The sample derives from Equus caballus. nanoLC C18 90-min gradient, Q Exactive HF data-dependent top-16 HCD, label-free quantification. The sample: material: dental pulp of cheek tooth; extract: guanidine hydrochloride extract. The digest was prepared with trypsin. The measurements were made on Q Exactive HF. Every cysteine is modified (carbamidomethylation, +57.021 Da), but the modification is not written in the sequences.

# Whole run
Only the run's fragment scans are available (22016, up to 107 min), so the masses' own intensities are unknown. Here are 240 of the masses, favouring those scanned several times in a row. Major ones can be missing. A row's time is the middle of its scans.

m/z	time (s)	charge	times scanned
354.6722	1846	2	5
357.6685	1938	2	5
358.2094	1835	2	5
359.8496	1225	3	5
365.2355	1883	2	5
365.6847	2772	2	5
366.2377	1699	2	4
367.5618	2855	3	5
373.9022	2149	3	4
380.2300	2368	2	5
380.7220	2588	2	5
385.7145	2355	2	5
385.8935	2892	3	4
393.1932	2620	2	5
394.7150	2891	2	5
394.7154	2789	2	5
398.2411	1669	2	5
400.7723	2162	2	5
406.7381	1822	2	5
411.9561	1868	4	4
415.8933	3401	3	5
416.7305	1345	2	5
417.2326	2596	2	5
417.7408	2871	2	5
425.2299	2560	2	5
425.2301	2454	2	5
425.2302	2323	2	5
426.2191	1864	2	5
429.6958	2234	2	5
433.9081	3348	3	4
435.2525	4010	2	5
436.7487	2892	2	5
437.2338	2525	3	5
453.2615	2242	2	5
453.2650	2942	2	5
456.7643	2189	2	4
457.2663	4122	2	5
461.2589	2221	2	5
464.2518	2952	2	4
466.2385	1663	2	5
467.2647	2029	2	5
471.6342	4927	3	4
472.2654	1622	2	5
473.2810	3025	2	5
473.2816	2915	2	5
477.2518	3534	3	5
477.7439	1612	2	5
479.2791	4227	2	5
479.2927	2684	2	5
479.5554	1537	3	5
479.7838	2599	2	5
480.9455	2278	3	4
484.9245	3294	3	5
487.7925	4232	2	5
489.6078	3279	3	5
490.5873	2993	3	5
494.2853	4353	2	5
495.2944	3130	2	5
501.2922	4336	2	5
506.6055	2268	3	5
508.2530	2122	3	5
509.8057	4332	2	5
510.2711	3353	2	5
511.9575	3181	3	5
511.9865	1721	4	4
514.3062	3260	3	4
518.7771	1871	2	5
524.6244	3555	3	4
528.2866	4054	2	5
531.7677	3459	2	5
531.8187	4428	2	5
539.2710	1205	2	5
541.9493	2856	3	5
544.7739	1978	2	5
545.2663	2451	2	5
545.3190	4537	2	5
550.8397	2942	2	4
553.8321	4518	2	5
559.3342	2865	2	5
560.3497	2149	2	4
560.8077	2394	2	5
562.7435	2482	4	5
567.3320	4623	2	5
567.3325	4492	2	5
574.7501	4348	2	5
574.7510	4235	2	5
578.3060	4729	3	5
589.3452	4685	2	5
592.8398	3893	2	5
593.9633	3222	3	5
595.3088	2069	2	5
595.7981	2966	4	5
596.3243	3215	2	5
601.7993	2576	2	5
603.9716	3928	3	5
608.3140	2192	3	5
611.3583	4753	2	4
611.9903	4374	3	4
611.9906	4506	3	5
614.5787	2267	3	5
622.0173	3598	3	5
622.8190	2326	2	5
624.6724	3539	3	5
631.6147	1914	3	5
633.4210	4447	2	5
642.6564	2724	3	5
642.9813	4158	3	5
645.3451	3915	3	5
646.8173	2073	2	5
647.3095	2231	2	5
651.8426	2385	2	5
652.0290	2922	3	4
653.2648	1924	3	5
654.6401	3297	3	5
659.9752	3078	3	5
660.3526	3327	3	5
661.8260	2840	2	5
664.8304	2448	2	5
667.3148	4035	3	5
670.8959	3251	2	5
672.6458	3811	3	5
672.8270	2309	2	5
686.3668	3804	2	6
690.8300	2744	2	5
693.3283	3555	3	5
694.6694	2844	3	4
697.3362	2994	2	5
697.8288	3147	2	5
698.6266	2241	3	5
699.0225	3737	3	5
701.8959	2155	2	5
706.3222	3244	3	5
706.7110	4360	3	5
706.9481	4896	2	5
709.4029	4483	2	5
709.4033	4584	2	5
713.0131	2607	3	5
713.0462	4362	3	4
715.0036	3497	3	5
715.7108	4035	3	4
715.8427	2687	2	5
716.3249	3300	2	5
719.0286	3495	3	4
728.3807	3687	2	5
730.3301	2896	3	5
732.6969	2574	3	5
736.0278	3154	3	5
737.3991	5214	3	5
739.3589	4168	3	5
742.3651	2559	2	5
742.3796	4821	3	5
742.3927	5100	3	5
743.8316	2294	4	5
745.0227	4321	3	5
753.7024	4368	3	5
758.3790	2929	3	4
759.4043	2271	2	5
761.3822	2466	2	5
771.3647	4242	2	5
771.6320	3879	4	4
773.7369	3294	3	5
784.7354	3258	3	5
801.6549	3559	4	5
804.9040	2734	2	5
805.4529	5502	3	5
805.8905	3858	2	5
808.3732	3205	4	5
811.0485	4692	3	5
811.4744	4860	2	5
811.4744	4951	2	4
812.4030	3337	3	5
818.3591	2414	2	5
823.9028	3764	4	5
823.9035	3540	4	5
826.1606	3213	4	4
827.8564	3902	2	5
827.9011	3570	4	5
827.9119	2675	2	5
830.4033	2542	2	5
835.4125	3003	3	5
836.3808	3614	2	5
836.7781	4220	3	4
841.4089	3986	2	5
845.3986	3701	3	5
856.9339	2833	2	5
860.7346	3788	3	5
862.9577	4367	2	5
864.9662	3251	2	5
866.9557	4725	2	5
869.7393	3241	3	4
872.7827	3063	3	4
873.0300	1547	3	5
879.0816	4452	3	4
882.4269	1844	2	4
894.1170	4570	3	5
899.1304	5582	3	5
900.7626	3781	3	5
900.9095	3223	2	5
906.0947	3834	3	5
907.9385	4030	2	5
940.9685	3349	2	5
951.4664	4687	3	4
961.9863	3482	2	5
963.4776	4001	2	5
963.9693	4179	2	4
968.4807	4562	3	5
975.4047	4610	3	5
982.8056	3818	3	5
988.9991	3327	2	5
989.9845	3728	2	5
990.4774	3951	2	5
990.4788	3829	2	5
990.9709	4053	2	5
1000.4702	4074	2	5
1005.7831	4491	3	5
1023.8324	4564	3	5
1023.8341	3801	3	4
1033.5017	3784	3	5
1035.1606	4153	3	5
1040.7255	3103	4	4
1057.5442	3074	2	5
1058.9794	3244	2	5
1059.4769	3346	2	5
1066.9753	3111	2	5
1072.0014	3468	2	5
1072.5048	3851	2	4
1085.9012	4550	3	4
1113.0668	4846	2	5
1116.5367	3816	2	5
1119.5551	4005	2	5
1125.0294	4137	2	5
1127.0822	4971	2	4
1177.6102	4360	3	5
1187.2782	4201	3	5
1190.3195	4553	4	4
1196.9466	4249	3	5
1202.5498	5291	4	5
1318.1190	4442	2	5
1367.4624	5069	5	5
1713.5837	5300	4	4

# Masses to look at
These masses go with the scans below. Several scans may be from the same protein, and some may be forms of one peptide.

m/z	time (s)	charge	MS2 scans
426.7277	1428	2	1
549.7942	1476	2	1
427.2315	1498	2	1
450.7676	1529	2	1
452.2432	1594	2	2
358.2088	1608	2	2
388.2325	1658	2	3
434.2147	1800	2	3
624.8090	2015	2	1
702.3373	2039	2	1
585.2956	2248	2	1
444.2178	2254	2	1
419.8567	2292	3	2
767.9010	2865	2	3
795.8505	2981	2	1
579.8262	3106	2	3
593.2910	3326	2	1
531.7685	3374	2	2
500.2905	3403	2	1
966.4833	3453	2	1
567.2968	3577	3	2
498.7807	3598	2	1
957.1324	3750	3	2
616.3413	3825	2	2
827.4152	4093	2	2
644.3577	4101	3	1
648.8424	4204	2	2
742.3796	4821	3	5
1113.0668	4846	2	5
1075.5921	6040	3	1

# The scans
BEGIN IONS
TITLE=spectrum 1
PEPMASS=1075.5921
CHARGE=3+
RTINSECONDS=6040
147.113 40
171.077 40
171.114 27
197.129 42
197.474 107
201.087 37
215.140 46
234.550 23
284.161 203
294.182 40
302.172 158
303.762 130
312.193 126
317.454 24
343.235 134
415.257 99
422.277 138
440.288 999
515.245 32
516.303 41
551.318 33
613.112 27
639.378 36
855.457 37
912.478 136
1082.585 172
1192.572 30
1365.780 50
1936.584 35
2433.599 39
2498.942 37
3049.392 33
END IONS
Annotated peaks: y1 +K 147.113, y3 +PV 343.235, y4 +P 440.288, y6 +AQ 639.378, y8 +SE 855.457, y9 +G 912.478, y11 +GL 1082.585, y14 +GLL 1365.780, b3 +STL 302.172, b4 +I 415.257, b5 +T 516.303, y4-H2O 422.277, y5-NH3 551.318, b2-H2O 171.077, b3-H2O 284.161, LG internal 171.114, PV internal 197.129, EA internal 201.087, TL internal 215.140, PPV internal 294.182, TPI internal 312.193
Best match: STLITDGSTPINLFNTALGLLGLGSEAQPPVK, probability 0.90

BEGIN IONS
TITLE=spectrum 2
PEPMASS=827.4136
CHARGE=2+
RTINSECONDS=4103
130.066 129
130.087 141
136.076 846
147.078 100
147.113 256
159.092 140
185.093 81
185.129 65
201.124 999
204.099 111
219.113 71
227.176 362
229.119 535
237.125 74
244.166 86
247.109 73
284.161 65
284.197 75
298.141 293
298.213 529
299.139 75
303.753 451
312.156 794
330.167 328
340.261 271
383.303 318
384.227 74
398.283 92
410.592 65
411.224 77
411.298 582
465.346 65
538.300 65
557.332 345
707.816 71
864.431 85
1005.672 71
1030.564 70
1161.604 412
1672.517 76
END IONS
Annotated peaks: y1 +K 147.113, y5 557.332, y7 +CF 864.431, y10 +PSL 1161.604, b2 +DL 229.119, b3 +T 330.167, y1-NH3 130.087, b3-H2O 312.156, a2 201.124, PS internal 185.093, AI internal 185.129, PEA internal 298.141, PEAI internal 411.224, immonium Y 136.076
Best match: DLTYPSLCFPEAIK, probability 0.90

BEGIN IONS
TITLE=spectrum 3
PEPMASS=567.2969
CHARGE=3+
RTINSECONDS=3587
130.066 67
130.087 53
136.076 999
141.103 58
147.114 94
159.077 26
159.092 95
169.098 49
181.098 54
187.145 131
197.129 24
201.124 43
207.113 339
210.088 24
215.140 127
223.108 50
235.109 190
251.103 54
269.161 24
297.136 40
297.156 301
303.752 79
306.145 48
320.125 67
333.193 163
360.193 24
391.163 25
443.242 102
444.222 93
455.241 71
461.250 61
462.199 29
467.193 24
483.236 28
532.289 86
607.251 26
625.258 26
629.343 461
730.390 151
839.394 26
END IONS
Annotated peaks: y1 +K 147.114, y2 +W 333.193, y3 +Q 461.250, y4 +A 532.289, y5 +P 629.343, y6 +T 730.390, b2 +YA 235.109, b3 +A 306.145, y1-NH3 130.087, y3-H2O 443.242, y3-NH3 444.222, b5-H2O 462.199, b6-H2O 625.258, b8-H2O 839.394, a2 207.113, PA-CO internal 141.103, AS internal 159.077, PA internal 169.098, LT-CO internal 187.145, LT-H2O internal 197.129, LT internal 215.140, SY-CO internal 223.108, SY internal 251.103, PAQ internal 297.156, PAQW internal 483.236, immonium Y 136.076, immonium W 159.092
Best match: YAASSYLTLTPAQWK, probability 0.99

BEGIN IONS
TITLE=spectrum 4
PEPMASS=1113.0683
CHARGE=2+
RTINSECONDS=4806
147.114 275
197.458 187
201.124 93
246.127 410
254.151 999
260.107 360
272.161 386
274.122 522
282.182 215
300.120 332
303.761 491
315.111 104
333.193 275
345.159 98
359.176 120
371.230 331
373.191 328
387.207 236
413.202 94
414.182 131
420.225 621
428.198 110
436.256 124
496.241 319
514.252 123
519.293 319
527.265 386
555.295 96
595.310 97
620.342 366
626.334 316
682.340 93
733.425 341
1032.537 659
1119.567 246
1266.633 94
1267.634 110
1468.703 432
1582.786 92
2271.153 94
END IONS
Annotated peaks: y1 +K 147.114, y2 +W 333.193, y3 +S 420.225, y4 +V 519.293, y5 +T 620.342, y6 +L 733.425, y9 +PSD 1032.537, y10 +S 1119.567, y11 +F 1266.633, y13 +SD 1468.703, b3 +ATV 272.161, b4 +V 371.230, b3-H2O 254.151, b6-H2O 626.334, TV internal 201.124, CL-CO internal 246.127, VC internal 260.107, CL internal 274.122, PSD internal 300.120, VVC internal 359.176, VCL internal 373.191, CLI internal 387.207, PSDL internal 413.202, PSDLT internal 514.252, y11 13C 1267.634
Best match: ATVVCLISDFSPSDLTVSWK, probability 0.99

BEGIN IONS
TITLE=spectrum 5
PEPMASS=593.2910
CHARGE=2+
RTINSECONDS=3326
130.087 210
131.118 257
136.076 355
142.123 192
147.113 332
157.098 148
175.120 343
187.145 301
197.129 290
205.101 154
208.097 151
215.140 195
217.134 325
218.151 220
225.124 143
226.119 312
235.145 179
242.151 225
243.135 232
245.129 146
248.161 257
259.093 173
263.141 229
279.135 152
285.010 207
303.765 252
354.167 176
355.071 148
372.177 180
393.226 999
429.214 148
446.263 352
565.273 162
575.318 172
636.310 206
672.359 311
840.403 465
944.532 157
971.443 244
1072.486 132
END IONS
Annotated peaks: y1 +R 175.120, y3 +FA 393.226, y5 +GN[+0.9840] 565.273, y6 +A 636.310, y8 +GF 840.403, y9 +M 971.443, y10 +T 1072.486, b2 +IT 215.140, b2-H2O 197.129, a2 187.145
Best match: ITMGFAGN[+0.9840]FAR, probability 0.98

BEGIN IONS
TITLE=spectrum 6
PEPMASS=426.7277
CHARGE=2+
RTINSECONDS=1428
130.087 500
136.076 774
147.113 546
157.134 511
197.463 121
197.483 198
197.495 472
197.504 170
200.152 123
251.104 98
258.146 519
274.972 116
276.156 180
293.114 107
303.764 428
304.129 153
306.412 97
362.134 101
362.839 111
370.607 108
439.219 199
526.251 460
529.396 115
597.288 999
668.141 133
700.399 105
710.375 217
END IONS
Annotated peaks: y1 +K 147.113, y2 +E 276.156, y3 +Y 439.219, y4 +S 526.251, y5 +A 597.288, y6 +I 710.375, y1-NH3 130.087, y2-H2O 258.146, SY internal 251.104, YE internal 293.114, immonium Y 136.076
Best match: AAIASYEK, probability 0.99

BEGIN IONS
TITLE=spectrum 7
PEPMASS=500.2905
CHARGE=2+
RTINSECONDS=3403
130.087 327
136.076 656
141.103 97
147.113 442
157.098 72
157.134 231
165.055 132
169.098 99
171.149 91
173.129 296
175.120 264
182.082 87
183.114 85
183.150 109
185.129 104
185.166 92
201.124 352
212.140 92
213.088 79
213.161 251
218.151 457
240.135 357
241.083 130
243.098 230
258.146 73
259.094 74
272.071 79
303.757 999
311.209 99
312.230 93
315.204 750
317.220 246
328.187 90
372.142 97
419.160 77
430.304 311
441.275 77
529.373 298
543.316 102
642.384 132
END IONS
Annotated peaks: y1 +K 147.113, y2 +A 218.151, y3 +V 317.220, y4 +L 430.304, y5 +V 529.373, b2 +[+42.0106]-AE 243.098, b3 +E 372.142, y1-NH3 130.087, y2-NH3 201.124, VVL internal 312.230, EVV internal 328.187, EVVL internal 441.275
Best match: [+42.0106]-AEEVVLVAK, probability 0.99

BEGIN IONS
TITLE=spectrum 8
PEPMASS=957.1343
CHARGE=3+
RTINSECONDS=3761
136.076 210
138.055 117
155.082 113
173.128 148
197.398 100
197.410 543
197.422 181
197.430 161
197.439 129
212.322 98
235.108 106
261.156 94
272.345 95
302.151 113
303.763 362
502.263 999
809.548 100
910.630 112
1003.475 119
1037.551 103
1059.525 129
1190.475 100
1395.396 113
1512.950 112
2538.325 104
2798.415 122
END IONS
Annotated peaks: y2 +NK 261.156, y5 +PGS 502.263, y10 1003.475, b10 1059.525, a2 173.128, PGF internal 302.151
Best match: SIDTSEAQKVPGFVCFVSADDIPGSNK selected as M+1, probability 0.60; something else, probability 0.40

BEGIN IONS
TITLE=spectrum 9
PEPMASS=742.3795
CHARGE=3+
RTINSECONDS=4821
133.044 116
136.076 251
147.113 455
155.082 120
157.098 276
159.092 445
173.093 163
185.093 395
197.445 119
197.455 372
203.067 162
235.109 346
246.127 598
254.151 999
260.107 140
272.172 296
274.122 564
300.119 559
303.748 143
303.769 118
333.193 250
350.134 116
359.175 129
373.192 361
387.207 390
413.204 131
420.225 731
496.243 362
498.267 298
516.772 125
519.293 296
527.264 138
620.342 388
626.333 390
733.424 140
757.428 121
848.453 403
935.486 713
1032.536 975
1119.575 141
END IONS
Same neutral mass as scan 4, at another charge and at about the same time. Recurring here: scan 4's y1, y2, y3, y4, y5, y6, y9 and y10.
Annotated peaks: y1 +K 147.113, y2 +W 333.193, y3 +S 420.225, y4 +V 519.293, y5 +T 620.342, y6 +L 733.424, y7 +D 848.453, y8 +S 935.486, y9 +P 1032.536, y9^2 516.772, y10 +S 1119.575, b2 +AT 173.093, b7 757.428, b2-H2O 155.082, b3-H2O 254.151, b6-H2O 626.333, SP-CO internal 157.098, SP internal 185.093, SD internal 203.067, FS internal 235.109, CL-CO internal 246.127, VC internal 260.107, CL internal 274.122, PSD internal 300.119, SDF internal 350.134, VVC internal 359.175, VCL internal 373.192, CLI internal 387.207, PSDL internal 413.204, immonium C(cam) 133.044, immonium W 159.092
Best match: ATVVCLISDFSPSDLTVSWK, probability 0.99

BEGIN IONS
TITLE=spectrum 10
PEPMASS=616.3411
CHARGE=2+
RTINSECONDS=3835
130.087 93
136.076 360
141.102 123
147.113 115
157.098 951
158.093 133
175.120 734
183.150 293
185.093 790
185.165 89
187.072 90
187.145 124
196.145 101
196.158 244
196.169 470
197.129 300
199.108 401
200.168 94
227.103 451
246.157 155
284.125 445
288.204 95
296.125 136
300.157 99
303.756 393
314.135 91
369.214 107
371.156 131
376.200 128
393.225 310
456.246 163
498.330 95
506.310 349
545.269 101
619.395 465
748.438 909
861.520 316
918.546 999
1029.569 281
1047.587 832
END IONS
Annotated peaks: y1 +K 147.113, y6 748.438, y7 +L 861.520, y8 +G 918.546, y9 +E 1047.587, b2 +PS 185.093, b3 +E 314.135, b4 +G 371.156, y1-NH3 130.087, y9-H2O 1029.569, b3-H2O 296.125, a2 157.098, EG internal 187.072, EGL internal 300.157
Best match: PSEGLM[+15.9949]NVLKK, probability 0.99

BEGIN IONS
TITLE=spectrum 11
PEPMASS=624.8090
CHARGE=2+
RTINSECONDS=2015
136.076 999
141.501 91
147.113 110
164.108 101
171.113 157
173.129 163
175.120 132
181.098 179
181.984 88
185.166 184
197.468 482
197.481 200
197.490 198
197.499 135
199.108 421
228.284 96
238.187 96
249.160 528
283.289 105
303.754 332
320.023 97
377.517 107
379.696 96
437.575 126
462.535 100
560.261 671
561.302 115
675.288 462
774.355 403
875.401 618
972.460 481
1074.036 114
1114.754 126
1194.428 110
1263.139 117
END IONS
Annotated peaks: y1 +R 175.120, y4 +CQP 560.261, y5 +N[+0.9840] 675.288, y6 +V 774.355, y7 +T 875.401, y8 +P 972.460, a2 249.160, PT-CO internal 171.113, PT-H2O internal 181.098, PT internal 199.108, immonium Y 136.076
Best match: IYPTVN[+0.9840]CQPR, probability 0.98

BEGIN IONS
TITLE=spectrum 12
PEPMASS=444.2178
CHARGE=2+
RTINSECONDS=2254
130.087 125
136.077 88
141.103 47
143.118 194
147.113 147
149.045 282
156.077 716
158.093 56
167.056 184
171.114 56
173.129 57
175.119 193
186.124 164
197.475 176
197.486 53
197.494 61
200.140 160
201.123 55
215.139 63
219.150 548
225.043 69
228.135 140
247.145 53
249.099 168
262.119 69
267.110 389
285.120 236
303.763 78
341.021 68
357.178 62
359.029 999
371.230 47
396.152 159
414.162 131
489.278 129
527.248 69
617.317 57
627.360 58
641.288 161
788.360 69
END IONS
Annotated peaks: y1 +H 156.077, y2 +E 285.120, y3 +E 414.162, y4 +L 527.248, y5 +N 641.288, y6 +F 788.360, b2 +VF 247.145, y2-H2O 267.110, y3-H2O 396.152, a2 219.150, NLE internal 357.178
Best match: VFNLEEH, probability 0.99

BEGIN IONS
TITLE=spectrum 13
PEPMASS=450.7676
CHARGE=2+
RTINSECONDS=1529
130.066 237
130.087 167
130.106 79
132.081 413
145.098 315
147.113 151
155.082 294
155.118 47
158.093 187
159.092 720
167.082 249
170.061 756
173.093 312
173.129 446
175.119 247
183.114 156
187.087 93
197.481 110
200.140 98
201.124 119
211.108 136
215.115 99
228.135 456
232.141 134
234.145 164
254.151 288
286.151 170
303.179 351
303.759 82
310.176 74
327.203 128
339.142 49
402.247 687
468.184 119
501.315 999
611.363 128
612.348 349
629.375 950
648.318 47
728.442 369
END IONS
Annotated peaks: y1 +R 175.119, y2 +G 232.141, y3 +A 303.179, y4 +V 402.247, y5 +V 501.315, y6 +Q 629.375, y7 +V 728.442, b2 +AT 173.093, y1-NH3 158.093, y2-NH3 215.115, y3-NH3 286.151, y6-NH3 612.348, b2-H2O 155.082, b3-H2O 254.151, a2 145.098, TV-CO internal 173.129, TV-H2O internal 183.114, VQ-CO internal 200.140, TV internal 201.124, VQ internal 228.135, VQV internal 327.203
Best match: ATVQVVAGR, probability 0.99

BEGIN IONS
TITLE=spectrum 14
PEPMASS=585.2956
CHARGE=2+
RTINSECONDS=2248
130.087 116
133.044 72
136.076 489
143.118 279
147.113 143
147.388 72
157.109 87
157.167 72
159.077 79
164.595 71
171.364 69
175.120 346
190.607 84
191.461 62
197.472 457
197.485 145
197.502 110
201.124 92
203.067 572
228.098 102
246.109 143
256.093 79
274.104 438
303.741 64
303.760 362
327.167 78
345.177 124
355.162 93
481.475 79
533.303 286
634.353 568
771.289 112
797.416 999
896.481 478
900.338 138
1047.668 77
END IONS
Annotated peaks: y1 +R 175.120, y5 533.303, y6 +T 634.353, y7 +Y 797.416, y8 +V 896.481, b2 +SD 203.067, b3 +A 274.104, y1-H2O 157.109, b3-H2O 256.093, b4-H2O 355.162, a3 246.109, TG internal 159.077, LS internal 201.124, immonium Y 136.076
Best match: SDAVYTGLSTR, probability 0.99

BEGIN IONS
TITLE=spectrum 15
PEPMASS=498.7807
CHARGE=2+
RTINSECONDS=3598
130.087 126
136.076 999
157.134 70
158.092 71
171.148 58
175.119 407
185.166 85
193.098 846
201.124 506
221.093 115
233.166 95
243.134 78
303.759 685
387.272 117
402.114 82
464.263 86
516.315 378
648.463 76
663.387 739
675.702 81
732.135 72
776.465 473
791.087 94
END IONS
Annotated peaks: y1 +R 175.119, y3 +LV 387.272, y4 +E 516.315, y5 +F 663.387, y6 +L 776.465, b2 +GY 221.093, y1-NH3 158.092, a2 193.098, EL internal 243.134, immonium Y 136.076
Best match: GYLFELVR, probability 0.99

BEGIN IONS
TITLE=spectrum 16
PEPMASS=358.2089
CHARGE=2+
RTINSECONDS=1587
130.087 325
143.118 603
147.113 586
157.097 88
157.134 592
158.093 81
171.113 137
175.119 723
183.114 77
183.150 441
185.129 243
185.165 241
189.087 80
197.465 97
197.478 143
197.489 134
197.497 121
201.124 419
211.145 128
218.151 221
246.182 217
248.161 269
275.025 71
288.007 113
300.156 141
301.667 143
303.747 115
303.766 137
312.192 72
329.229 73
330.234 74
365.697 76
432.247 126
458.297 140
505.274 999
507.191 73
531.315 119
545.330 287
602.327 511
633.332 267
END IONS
Annotated peaks: none made
Best match: no confident match

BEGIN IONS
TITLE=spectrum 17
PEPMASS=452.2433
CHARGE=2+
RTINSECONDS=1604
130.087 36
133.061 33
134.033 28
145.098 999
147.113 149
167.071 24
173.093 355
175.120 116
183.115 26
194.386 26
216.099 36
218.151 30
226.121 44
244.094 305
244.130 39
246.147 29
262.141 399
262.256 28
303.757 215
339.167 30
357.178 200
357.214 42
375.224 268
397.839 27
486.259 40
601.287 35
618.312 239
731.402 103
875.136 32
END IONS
Annotated peaks: y1 +K 147.113, y2 +N[+0.9840] 262.141, y3 +I 375.224, y5 +DQ 618.312, y6 +L 731.402, b2 +TA 173.093, y1-NH3 130.087, y2-H2O 244.130, y3-H2O 357.214, y4-NH3 486.259, y5-NH3 601.287, a2 145.098, DQ-CO internal 216.099, DQ internal 244.094, LDQ internal 357.178
Best match: TALDQIN[+0.9840]K, probability 0.98

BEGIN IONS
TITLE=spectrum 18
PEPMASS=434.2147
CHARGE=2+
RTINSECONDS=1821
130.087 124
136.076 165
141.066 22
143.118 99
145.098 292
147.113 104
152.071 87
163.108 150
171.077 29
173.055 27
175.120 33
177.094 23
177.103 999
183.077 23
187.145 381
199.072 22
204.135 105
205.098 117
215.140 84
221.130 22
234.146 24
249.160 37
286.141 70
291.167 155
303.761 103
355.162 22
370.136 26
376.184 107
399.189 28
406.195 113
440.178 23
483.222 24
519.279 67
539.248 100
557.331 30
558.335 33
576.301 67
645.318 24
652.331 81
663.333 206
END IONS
Annotated peaks: y1 +K 147.113, y2 +G 204.135, y4 +SD 406.195, y6 +LG 576.301, y7 +S 663.333, b2 +GF 205.098, y1-NH3 130.087, y7-H2O 645.318, a2 177.103, DG internal 173.055
Best match: GFSLGSDGK, probability 0.95

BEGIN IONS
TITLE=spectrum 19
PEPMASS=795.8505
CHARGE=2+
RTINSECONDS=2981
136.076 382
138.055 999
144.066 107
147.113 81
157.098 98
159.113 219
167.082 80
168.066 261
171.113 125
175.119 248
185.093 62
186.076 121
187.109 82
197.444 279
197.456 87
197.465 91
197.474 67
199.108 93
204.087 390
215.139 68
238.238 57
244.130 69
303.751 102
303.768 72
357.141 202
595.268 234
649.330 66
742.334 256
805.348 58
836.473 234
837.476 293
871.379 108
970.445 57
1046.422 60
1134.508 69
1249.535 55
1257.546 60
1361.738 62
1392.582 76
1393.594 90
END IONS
Annotated peaks: y1 +R 175.119, y4 +PCY 595.268, y5 +F 742.334, y6 +E 871.379, y7 +V 970.445, y11 1392.582, b2 +TP 199.108, a2 171.113, PSGD internal 357.141, immonium Y 136.076, y11 13C 1393.594
Best match: TPSGDYVEFPCYR, probability 0.99

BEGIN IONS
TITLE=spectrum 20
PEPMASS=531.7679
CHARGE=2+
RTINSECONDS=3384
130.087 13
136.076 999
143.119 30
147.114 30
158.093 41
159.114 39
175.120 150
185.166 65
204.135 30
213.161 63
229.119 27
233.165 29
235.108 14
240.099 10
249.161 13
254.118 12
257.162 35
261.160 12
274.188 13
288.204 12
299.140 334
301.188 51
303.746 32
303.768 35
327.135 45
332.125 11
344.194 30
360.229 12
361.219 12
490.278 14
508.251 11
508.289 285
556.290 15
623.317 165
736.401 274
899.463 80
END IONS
Annotated peaks: y1 +R 175.120, y2 +V 274.188, y3 +S 361.219, y4 +F 508.289, y5 +D 623.317, y6 +L 736.401, y7 +Y 899.463, b2 +YY 327.135, y1-NH3 158.093, y2-NH3 257.162, y3-NH3 344.194, y4-H2O 490.278, a2 299.140, LD internal 229.119, FS internal 235.108, immonium Y 136.076
Best match: YYLDFSVR, probability 0.99

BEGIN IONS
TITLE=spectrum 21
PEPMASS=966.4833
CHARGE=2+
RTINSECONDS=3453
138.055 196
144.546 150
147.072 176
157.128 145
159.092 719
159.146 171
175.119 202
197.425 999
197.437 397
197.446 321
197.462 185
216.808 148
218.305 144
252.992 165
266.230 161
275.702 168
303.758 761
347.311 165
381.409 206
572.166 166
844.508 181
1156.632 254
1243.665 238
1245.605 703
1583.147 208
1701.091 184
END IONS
Annotated peaks: none made
Best match: no confident match

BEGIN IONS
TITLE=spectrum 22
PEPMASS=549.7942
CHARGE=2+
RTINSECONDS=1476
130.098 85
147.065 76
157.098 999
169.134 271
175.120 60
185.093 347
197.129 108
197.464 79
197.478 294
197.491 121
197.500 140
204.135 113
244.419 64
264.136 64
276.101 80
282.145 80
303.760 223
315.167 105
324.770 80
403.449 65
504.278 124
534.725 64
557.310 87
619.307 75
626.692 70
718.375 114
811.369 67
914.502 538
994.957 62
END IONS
Annotated peaks: y2 +GK 204.135, y5 +TAQ 504.278, y6 +D 619.307, y7 +V 718.375, y9 +PV 914.502, b2 +SP 185.093, b3 +P 282.145, y3-NH3 315.167, b3-H2O 264.136, a2 157.098, PV-CO internal 169.134, PV internal 197.129
Best match: SPPVVDTAQGK, probability 0.99

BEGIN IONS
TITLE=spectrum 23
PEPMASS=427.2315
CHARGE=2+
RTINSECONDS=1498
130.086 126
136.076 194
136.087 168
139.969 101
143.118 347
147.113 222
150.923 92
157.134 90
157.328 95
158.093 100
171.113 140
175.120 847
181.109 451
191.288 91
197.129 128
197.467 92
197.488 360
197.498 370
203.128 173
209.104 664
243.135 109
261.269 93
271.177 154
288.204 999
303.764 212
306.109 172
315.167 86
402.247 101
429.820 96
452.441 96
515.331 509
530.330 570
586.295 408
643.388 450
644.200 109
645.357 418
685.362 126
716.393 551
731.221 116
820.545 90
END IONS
Annotated peaks: y1 +R 175.120, y2 +I 288.204, y4 +LE 530.330, y5 +D 645.357, y6 +A 716.393, b2 +HA 209.104, y1-NH3 158.093, y2-NH3 271.177, a2 181.109, LE internal 243.135
Best match: HADLEIR, probability 0.85; something else, probability 0.15

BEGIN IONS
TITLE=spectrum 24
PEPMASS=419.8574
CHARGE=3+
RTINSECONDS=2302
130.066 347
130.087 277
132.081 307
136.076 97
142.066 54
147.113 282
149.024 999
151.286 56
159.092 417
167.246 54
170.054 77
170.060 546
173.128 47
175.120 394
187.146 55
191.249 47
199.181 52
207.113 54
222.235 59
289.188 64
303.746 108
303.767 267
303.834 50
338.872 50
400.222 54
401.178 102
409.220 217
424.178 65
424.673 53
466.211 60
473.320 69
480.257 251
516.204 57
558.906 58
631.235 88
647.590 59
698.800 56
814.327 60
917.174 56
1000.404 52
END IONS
Annotated peaks: y1 +R 175.120, y3 +SF 409.220, y4 +A 480.257, b3 +REN[+0.9840] 401.178, b4 +D 516.204, b5 +D 631.235
Best match: REN[+0.9840]DDFASFR, probability 0.98

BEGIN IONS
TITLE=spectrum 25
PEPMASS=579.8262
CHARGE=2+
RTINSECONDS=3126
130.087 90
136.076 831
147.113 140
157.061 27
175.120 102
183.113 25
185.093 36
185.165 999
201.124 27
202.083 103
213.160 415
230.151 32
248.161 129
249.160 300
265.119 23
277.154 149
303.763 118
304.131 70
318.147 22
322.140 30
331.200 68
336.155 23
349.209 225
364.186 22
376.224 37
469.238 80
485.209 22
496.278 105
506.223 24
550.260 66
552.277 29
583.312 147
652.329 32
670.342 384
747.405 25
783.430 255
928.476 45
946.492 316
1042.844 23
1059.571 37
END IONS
Annotated peaks: y1 +K 147.113, y2 +T 248.161, y3 +T 349.209, y4 +F 496.278, y5 +S 583.312, y6 +S 670.342, y7 +L 783.430, y8 +Y 946.492, y9 +L 1059.571, b2 +VL 213.160, b3 +Y 376.224, y1-NH3 130.087, y2-H2O 230.151, y3-H2O 331.200, y6-H2O 652.329, y8-H2O 928.476, a2 185.165, LS-H2O internal 183.113, LS internal 201.124, LY-CO internal 249.160, LY internal 277.154, SSF-H2O internal 304.131, SFT-H2O internal 318.147, SSF internal 322.140, SFT internal 336.155, YLS internal 364.186, immonium Y 136.076
Best match: VLYLSSFTTK, probability 0.99

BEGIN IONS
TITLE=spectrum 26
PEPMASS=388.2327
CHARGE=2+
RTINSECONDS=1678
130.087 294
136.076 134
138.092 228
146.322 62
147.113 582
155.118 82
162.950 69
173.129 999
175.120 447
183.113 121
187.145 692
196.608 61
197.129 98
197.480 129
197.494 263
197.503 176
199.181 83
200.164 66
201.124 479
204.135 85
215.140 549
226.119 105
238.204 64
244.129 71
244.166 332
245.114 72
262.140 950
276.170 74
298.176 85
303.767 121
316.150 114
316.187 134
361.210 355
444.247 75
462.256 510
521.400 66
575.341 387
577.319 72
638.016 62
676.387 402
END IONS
Annotated peaks: y1 +K 147.113, y2 +D 262.140, y3 +V 361.210, y4 +T 462.256, y5 +I 575.341, y6 +T 676.387, b2 +VT 201.124, y1-NH3 130.087, y2-H2O 244.129, y2-NH3 245.114, y4-H2O 444.247, b2-H2O 183.113, a2 173.129, TI-CO internal 187.145, TI-H2O internal 197.129, TI internal 215.140, TIT-H2O internal 298.176, TVD internal 316.150, TIT internal 316.187
Best match: VTITVDK, probability 0.50; VTLTVDK, probability 0.50

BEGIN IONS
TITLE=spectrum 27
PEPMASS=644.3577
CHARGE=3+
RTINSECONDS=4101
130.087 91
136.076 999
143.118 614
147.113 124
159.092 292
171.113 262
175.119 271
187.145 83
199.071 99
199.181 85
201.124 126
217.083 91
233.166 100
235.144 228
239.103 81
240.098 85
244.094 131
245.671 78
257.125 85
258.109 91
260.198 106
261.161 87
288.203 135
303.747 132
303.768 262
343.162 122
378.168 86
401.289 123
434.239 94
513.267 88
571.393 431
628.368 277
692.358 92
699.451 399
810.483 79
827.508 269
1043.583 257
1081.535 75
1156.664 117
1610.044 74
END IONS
Annotated peaks: y1 +R 175.119, y2 +L 288.203, y3 +L 401.289, y5 +GL 571.393, y6 +Q 699.451, y7 +Q 827.508, y9 +SE 1043.583, y10 +L 1156.664, y11^2 +V 628.368, b2 +GI 171.113, b5 +QDV 513.267, y7-NH3 810.483, a2 143.118, SE-H2O internal 199.071, LS internal 201.124, SE internal 217.083, EQ-H2O internal 240.098, QD internal 244.094, QQ internal 257.125, EQ internal 258.109, QDV internal 343.162, DVY internal 378.168, immonium Y 136.076
Best match: GIQDVYVLSEQQGLLLR, probability 0.99

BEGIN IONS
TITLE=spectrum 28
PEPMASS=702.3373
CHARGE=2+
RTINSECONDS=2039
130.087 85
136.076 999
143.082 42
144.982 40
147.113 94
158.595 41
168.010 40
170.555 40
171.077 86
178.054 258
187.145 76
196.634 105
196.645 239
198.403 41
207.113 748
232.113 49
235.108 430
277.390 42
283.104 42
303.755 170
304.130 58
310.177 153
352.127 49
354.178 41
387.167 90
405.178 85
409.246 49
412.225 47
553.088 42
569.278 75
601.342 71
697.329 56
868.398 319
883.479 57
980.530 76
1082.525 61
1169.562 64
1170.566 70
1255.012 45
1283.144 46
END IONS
Annotated peaks: y1 +K 147.113, y2 +Y 310.177, y3 +V 409.246, y4 +C 569.278, y5 +Q 697.329, y7 +GN 868.398, y9 +TI 1082.525, y10 +S 1169.562, b2 +AY 235.108, y1-NH3 130.087, b3-H2O 304.130, b4-H2O 405.178, a2 207.113, immonium Y 136.076, y10 13C 1170.566
Best match: AYSTIGNQCVYK, probability 0.99

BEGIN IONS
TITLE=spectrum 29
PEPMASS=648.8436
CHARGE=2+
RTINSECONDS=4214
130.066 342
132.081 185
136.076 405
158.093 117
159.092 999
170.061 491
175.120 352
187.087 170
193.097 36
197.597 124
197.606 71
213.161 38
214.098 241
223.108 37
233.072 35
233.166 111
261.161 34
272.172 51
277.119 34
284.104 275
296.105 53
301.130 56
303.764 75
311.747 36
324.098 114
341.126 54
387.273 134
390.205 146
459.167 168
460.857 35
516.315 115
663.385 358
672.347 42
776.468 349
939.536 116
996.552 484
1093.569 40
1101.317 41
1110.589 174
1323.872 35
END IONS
Compared with scan 15, the neutral mass is about 300.13 Da heavier. The peaks in common include scan 15's y1, y3, y4, y5 and y6.
Annotated peaks: y1 +R 175.120, y3 +LV 387.273, y4 +E 516.315, y5 +F 663.385, y6 +L 776.468, y7 +Y 939.536, y8 +G 996.552, y9 +N 1110.589, b2 +WN 301.130, y1-NH3 158.093, y9-NH3 1093.569, b2-NH3 284.104, b3-NH3 341.126, LV internal 213.161, LF-CO internal 233.166, LF internal 261.161, FE internal 277.119, LFE internal 390.205, immonium Y 136.076, immonium W 159.092
Best match: WNGYLFELVR, probability 0.99

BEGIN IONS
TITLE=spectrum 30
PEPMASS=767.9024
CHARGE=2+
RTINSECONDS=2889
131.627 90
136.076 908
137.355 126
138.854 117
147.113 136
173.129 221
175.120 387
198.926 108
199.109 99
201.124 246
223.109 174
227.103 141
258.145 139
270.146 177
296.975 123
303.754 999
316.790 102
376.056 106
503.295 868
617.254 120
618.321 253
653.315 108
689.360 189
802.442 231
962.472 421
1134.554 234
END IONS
Annotated peaks: y1 +R 175.120, y4 +QSL 503.295, y5 +D 618.321, y6 +A 689.360, y7 +L 802.442, y8 +C 962.472, y10 +TA 1134.554, b2 +VT 201.124, b3-H2O 270.146, a2 173.129
Best match: VTSLTACLADQSLR, probability 0.99

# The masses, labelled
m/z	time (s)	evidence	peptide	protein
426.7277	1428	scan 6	AAIASYEK	High affinity immunoglobulin epsilon receptor subunit gamma (A0A9L0S078)
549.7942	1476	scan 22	SPPVVDTAQGK	Carboxylic ester hydrolase (A0A9L0SFT5)
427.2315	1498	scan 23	HADLEIR	MVP
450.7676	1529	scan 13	ATVQVVAGR	KNG1
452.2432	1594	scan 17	TALDQIN[+0.9840]K	hrg
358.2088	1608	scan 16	unknown	-
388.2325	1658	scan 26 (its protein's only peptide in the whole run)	VTITVDK (I or L uncertain)	Ig-like domain-containing protein (A0A3Q2H306) (rests on one peptide)
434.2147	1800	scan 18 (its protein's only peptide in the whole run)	GFSLGSDGK	LRP1 (rests on one peptide)
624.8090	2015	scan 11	IYPTVN[+0.9840]CQPR	KNG1
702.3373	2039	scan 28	AYSTIGNQCVYK	Lipocalin/cytosolic fatty-acid binding domain-containing protein (A0A3Q2GS71)
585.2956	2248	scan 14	SDAVYTGLSTR	High affinity immunoglobulin epsilon receptor subunit gamma (A0A9L0S078)
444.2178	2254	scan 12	VFNLEEH	hrg
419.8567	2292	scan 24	REN[+0.9840]DDFASFR	hrg
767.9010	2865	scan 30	VTSLTACLADQSLR	THY1
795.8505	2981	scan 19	TPSGDYVEFPCYR	ALOX5
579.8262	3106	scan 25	VLYLSSFTTK	THY1
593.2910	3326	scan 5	ITMGFAGN[+0.9840]FAR	Carboxylic ester hydrolase (A0A9L0SFT5)
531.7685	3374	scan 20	YYLDFSVR	hrg
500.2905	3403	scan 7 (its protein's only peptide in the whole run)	[+42.0106]-AEEVVLVAK	IL20RB (rests on one peptide)
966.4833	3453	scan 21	unknown	-
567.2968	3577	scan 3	YAASSYLTLTPAQWK	IGL
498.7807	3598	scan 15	GYLFELVR	hrg
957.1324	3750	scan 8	SIDTSEAQKVPGFVCFVSADDIPGSNK selected as M+1 (uncertain)	Xanthine dehydrogenase/oxidase (A0A3Q2H3V8), if the peptide is right
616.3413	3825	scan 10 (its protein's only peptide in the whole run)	PSEGLM[+15.9949]NVLKK	CACYBP (rests on one peptide)
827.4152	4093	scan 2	DLTYPSLCFPEAIK	ALOX5
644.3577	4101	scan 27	GIQDVYVLSEQQGLLLR	MVP
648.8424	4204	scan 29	WNGYLFELVR	hrg
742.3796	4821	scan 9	ATVVCLISDFSPSDLTVSWK	IGL
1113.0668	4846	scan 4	ATVVCLISDFSPSDLTVSWK	IGL
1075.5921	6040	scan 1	STLITDGSTPINLFNTALGLLGLGSEAQPPVK	MVP

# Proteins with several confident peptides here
- Scans 1, 23 and 27: 3 peptides of Major vault protein (MVP, F6Q698). These scans cover residues 107-113, 341-357 and 851-882 of its 912 residues.
- Scans 2 and 19: 2 peptides of Polyunsaturated fatty acid 5-lipoxygenase (ALOX5, F6PM70). These scans cover residues 90-102 and 443-456 of its 702 residues.
- Scans 3, 4 and 9: 2 peptides of Immmunoglobulin lambda light chain variable region (IGL, A0A0A1E6F3). These scans cover residues 154-173 and 196-210 of its 225 residues.
- Scans 5 and 22: 2 peptides of Carboxylic ester hydrolase (LOC100050685, A0A9L0SFT5). These scans cover residues 23-33 and 481-491 of its 550 residues.
- Scans 6 and 14: 2 peptides of High affinity immunoglobulin epsilon receptor subunit gamma (A0A9L0S078). These scans cover residues 140-158 of its 173 residues.
- Scans 11 and 13: 2 peptides of Thiol proteinase inhibitor (KNG1, F7C0D9). These scans cover residues 309-317 and 366-375 of its 429 residues.
- Scans 12, 15, 17, 20, 24 and 29: 6 peptides of Histidine-rich glycoprotein (hrg, A0A915VF08). These scans cover residues 36-43, 46-55, 170-179, 197-204 and 246-252 of its 509 residues.
- Scans 25 and 30: 2 peptides of Thy-1 membrane glycoprotein (THY1, A0A9L0TJ45). These scans cover residues 68-81 and 134-143 of its 207 residues.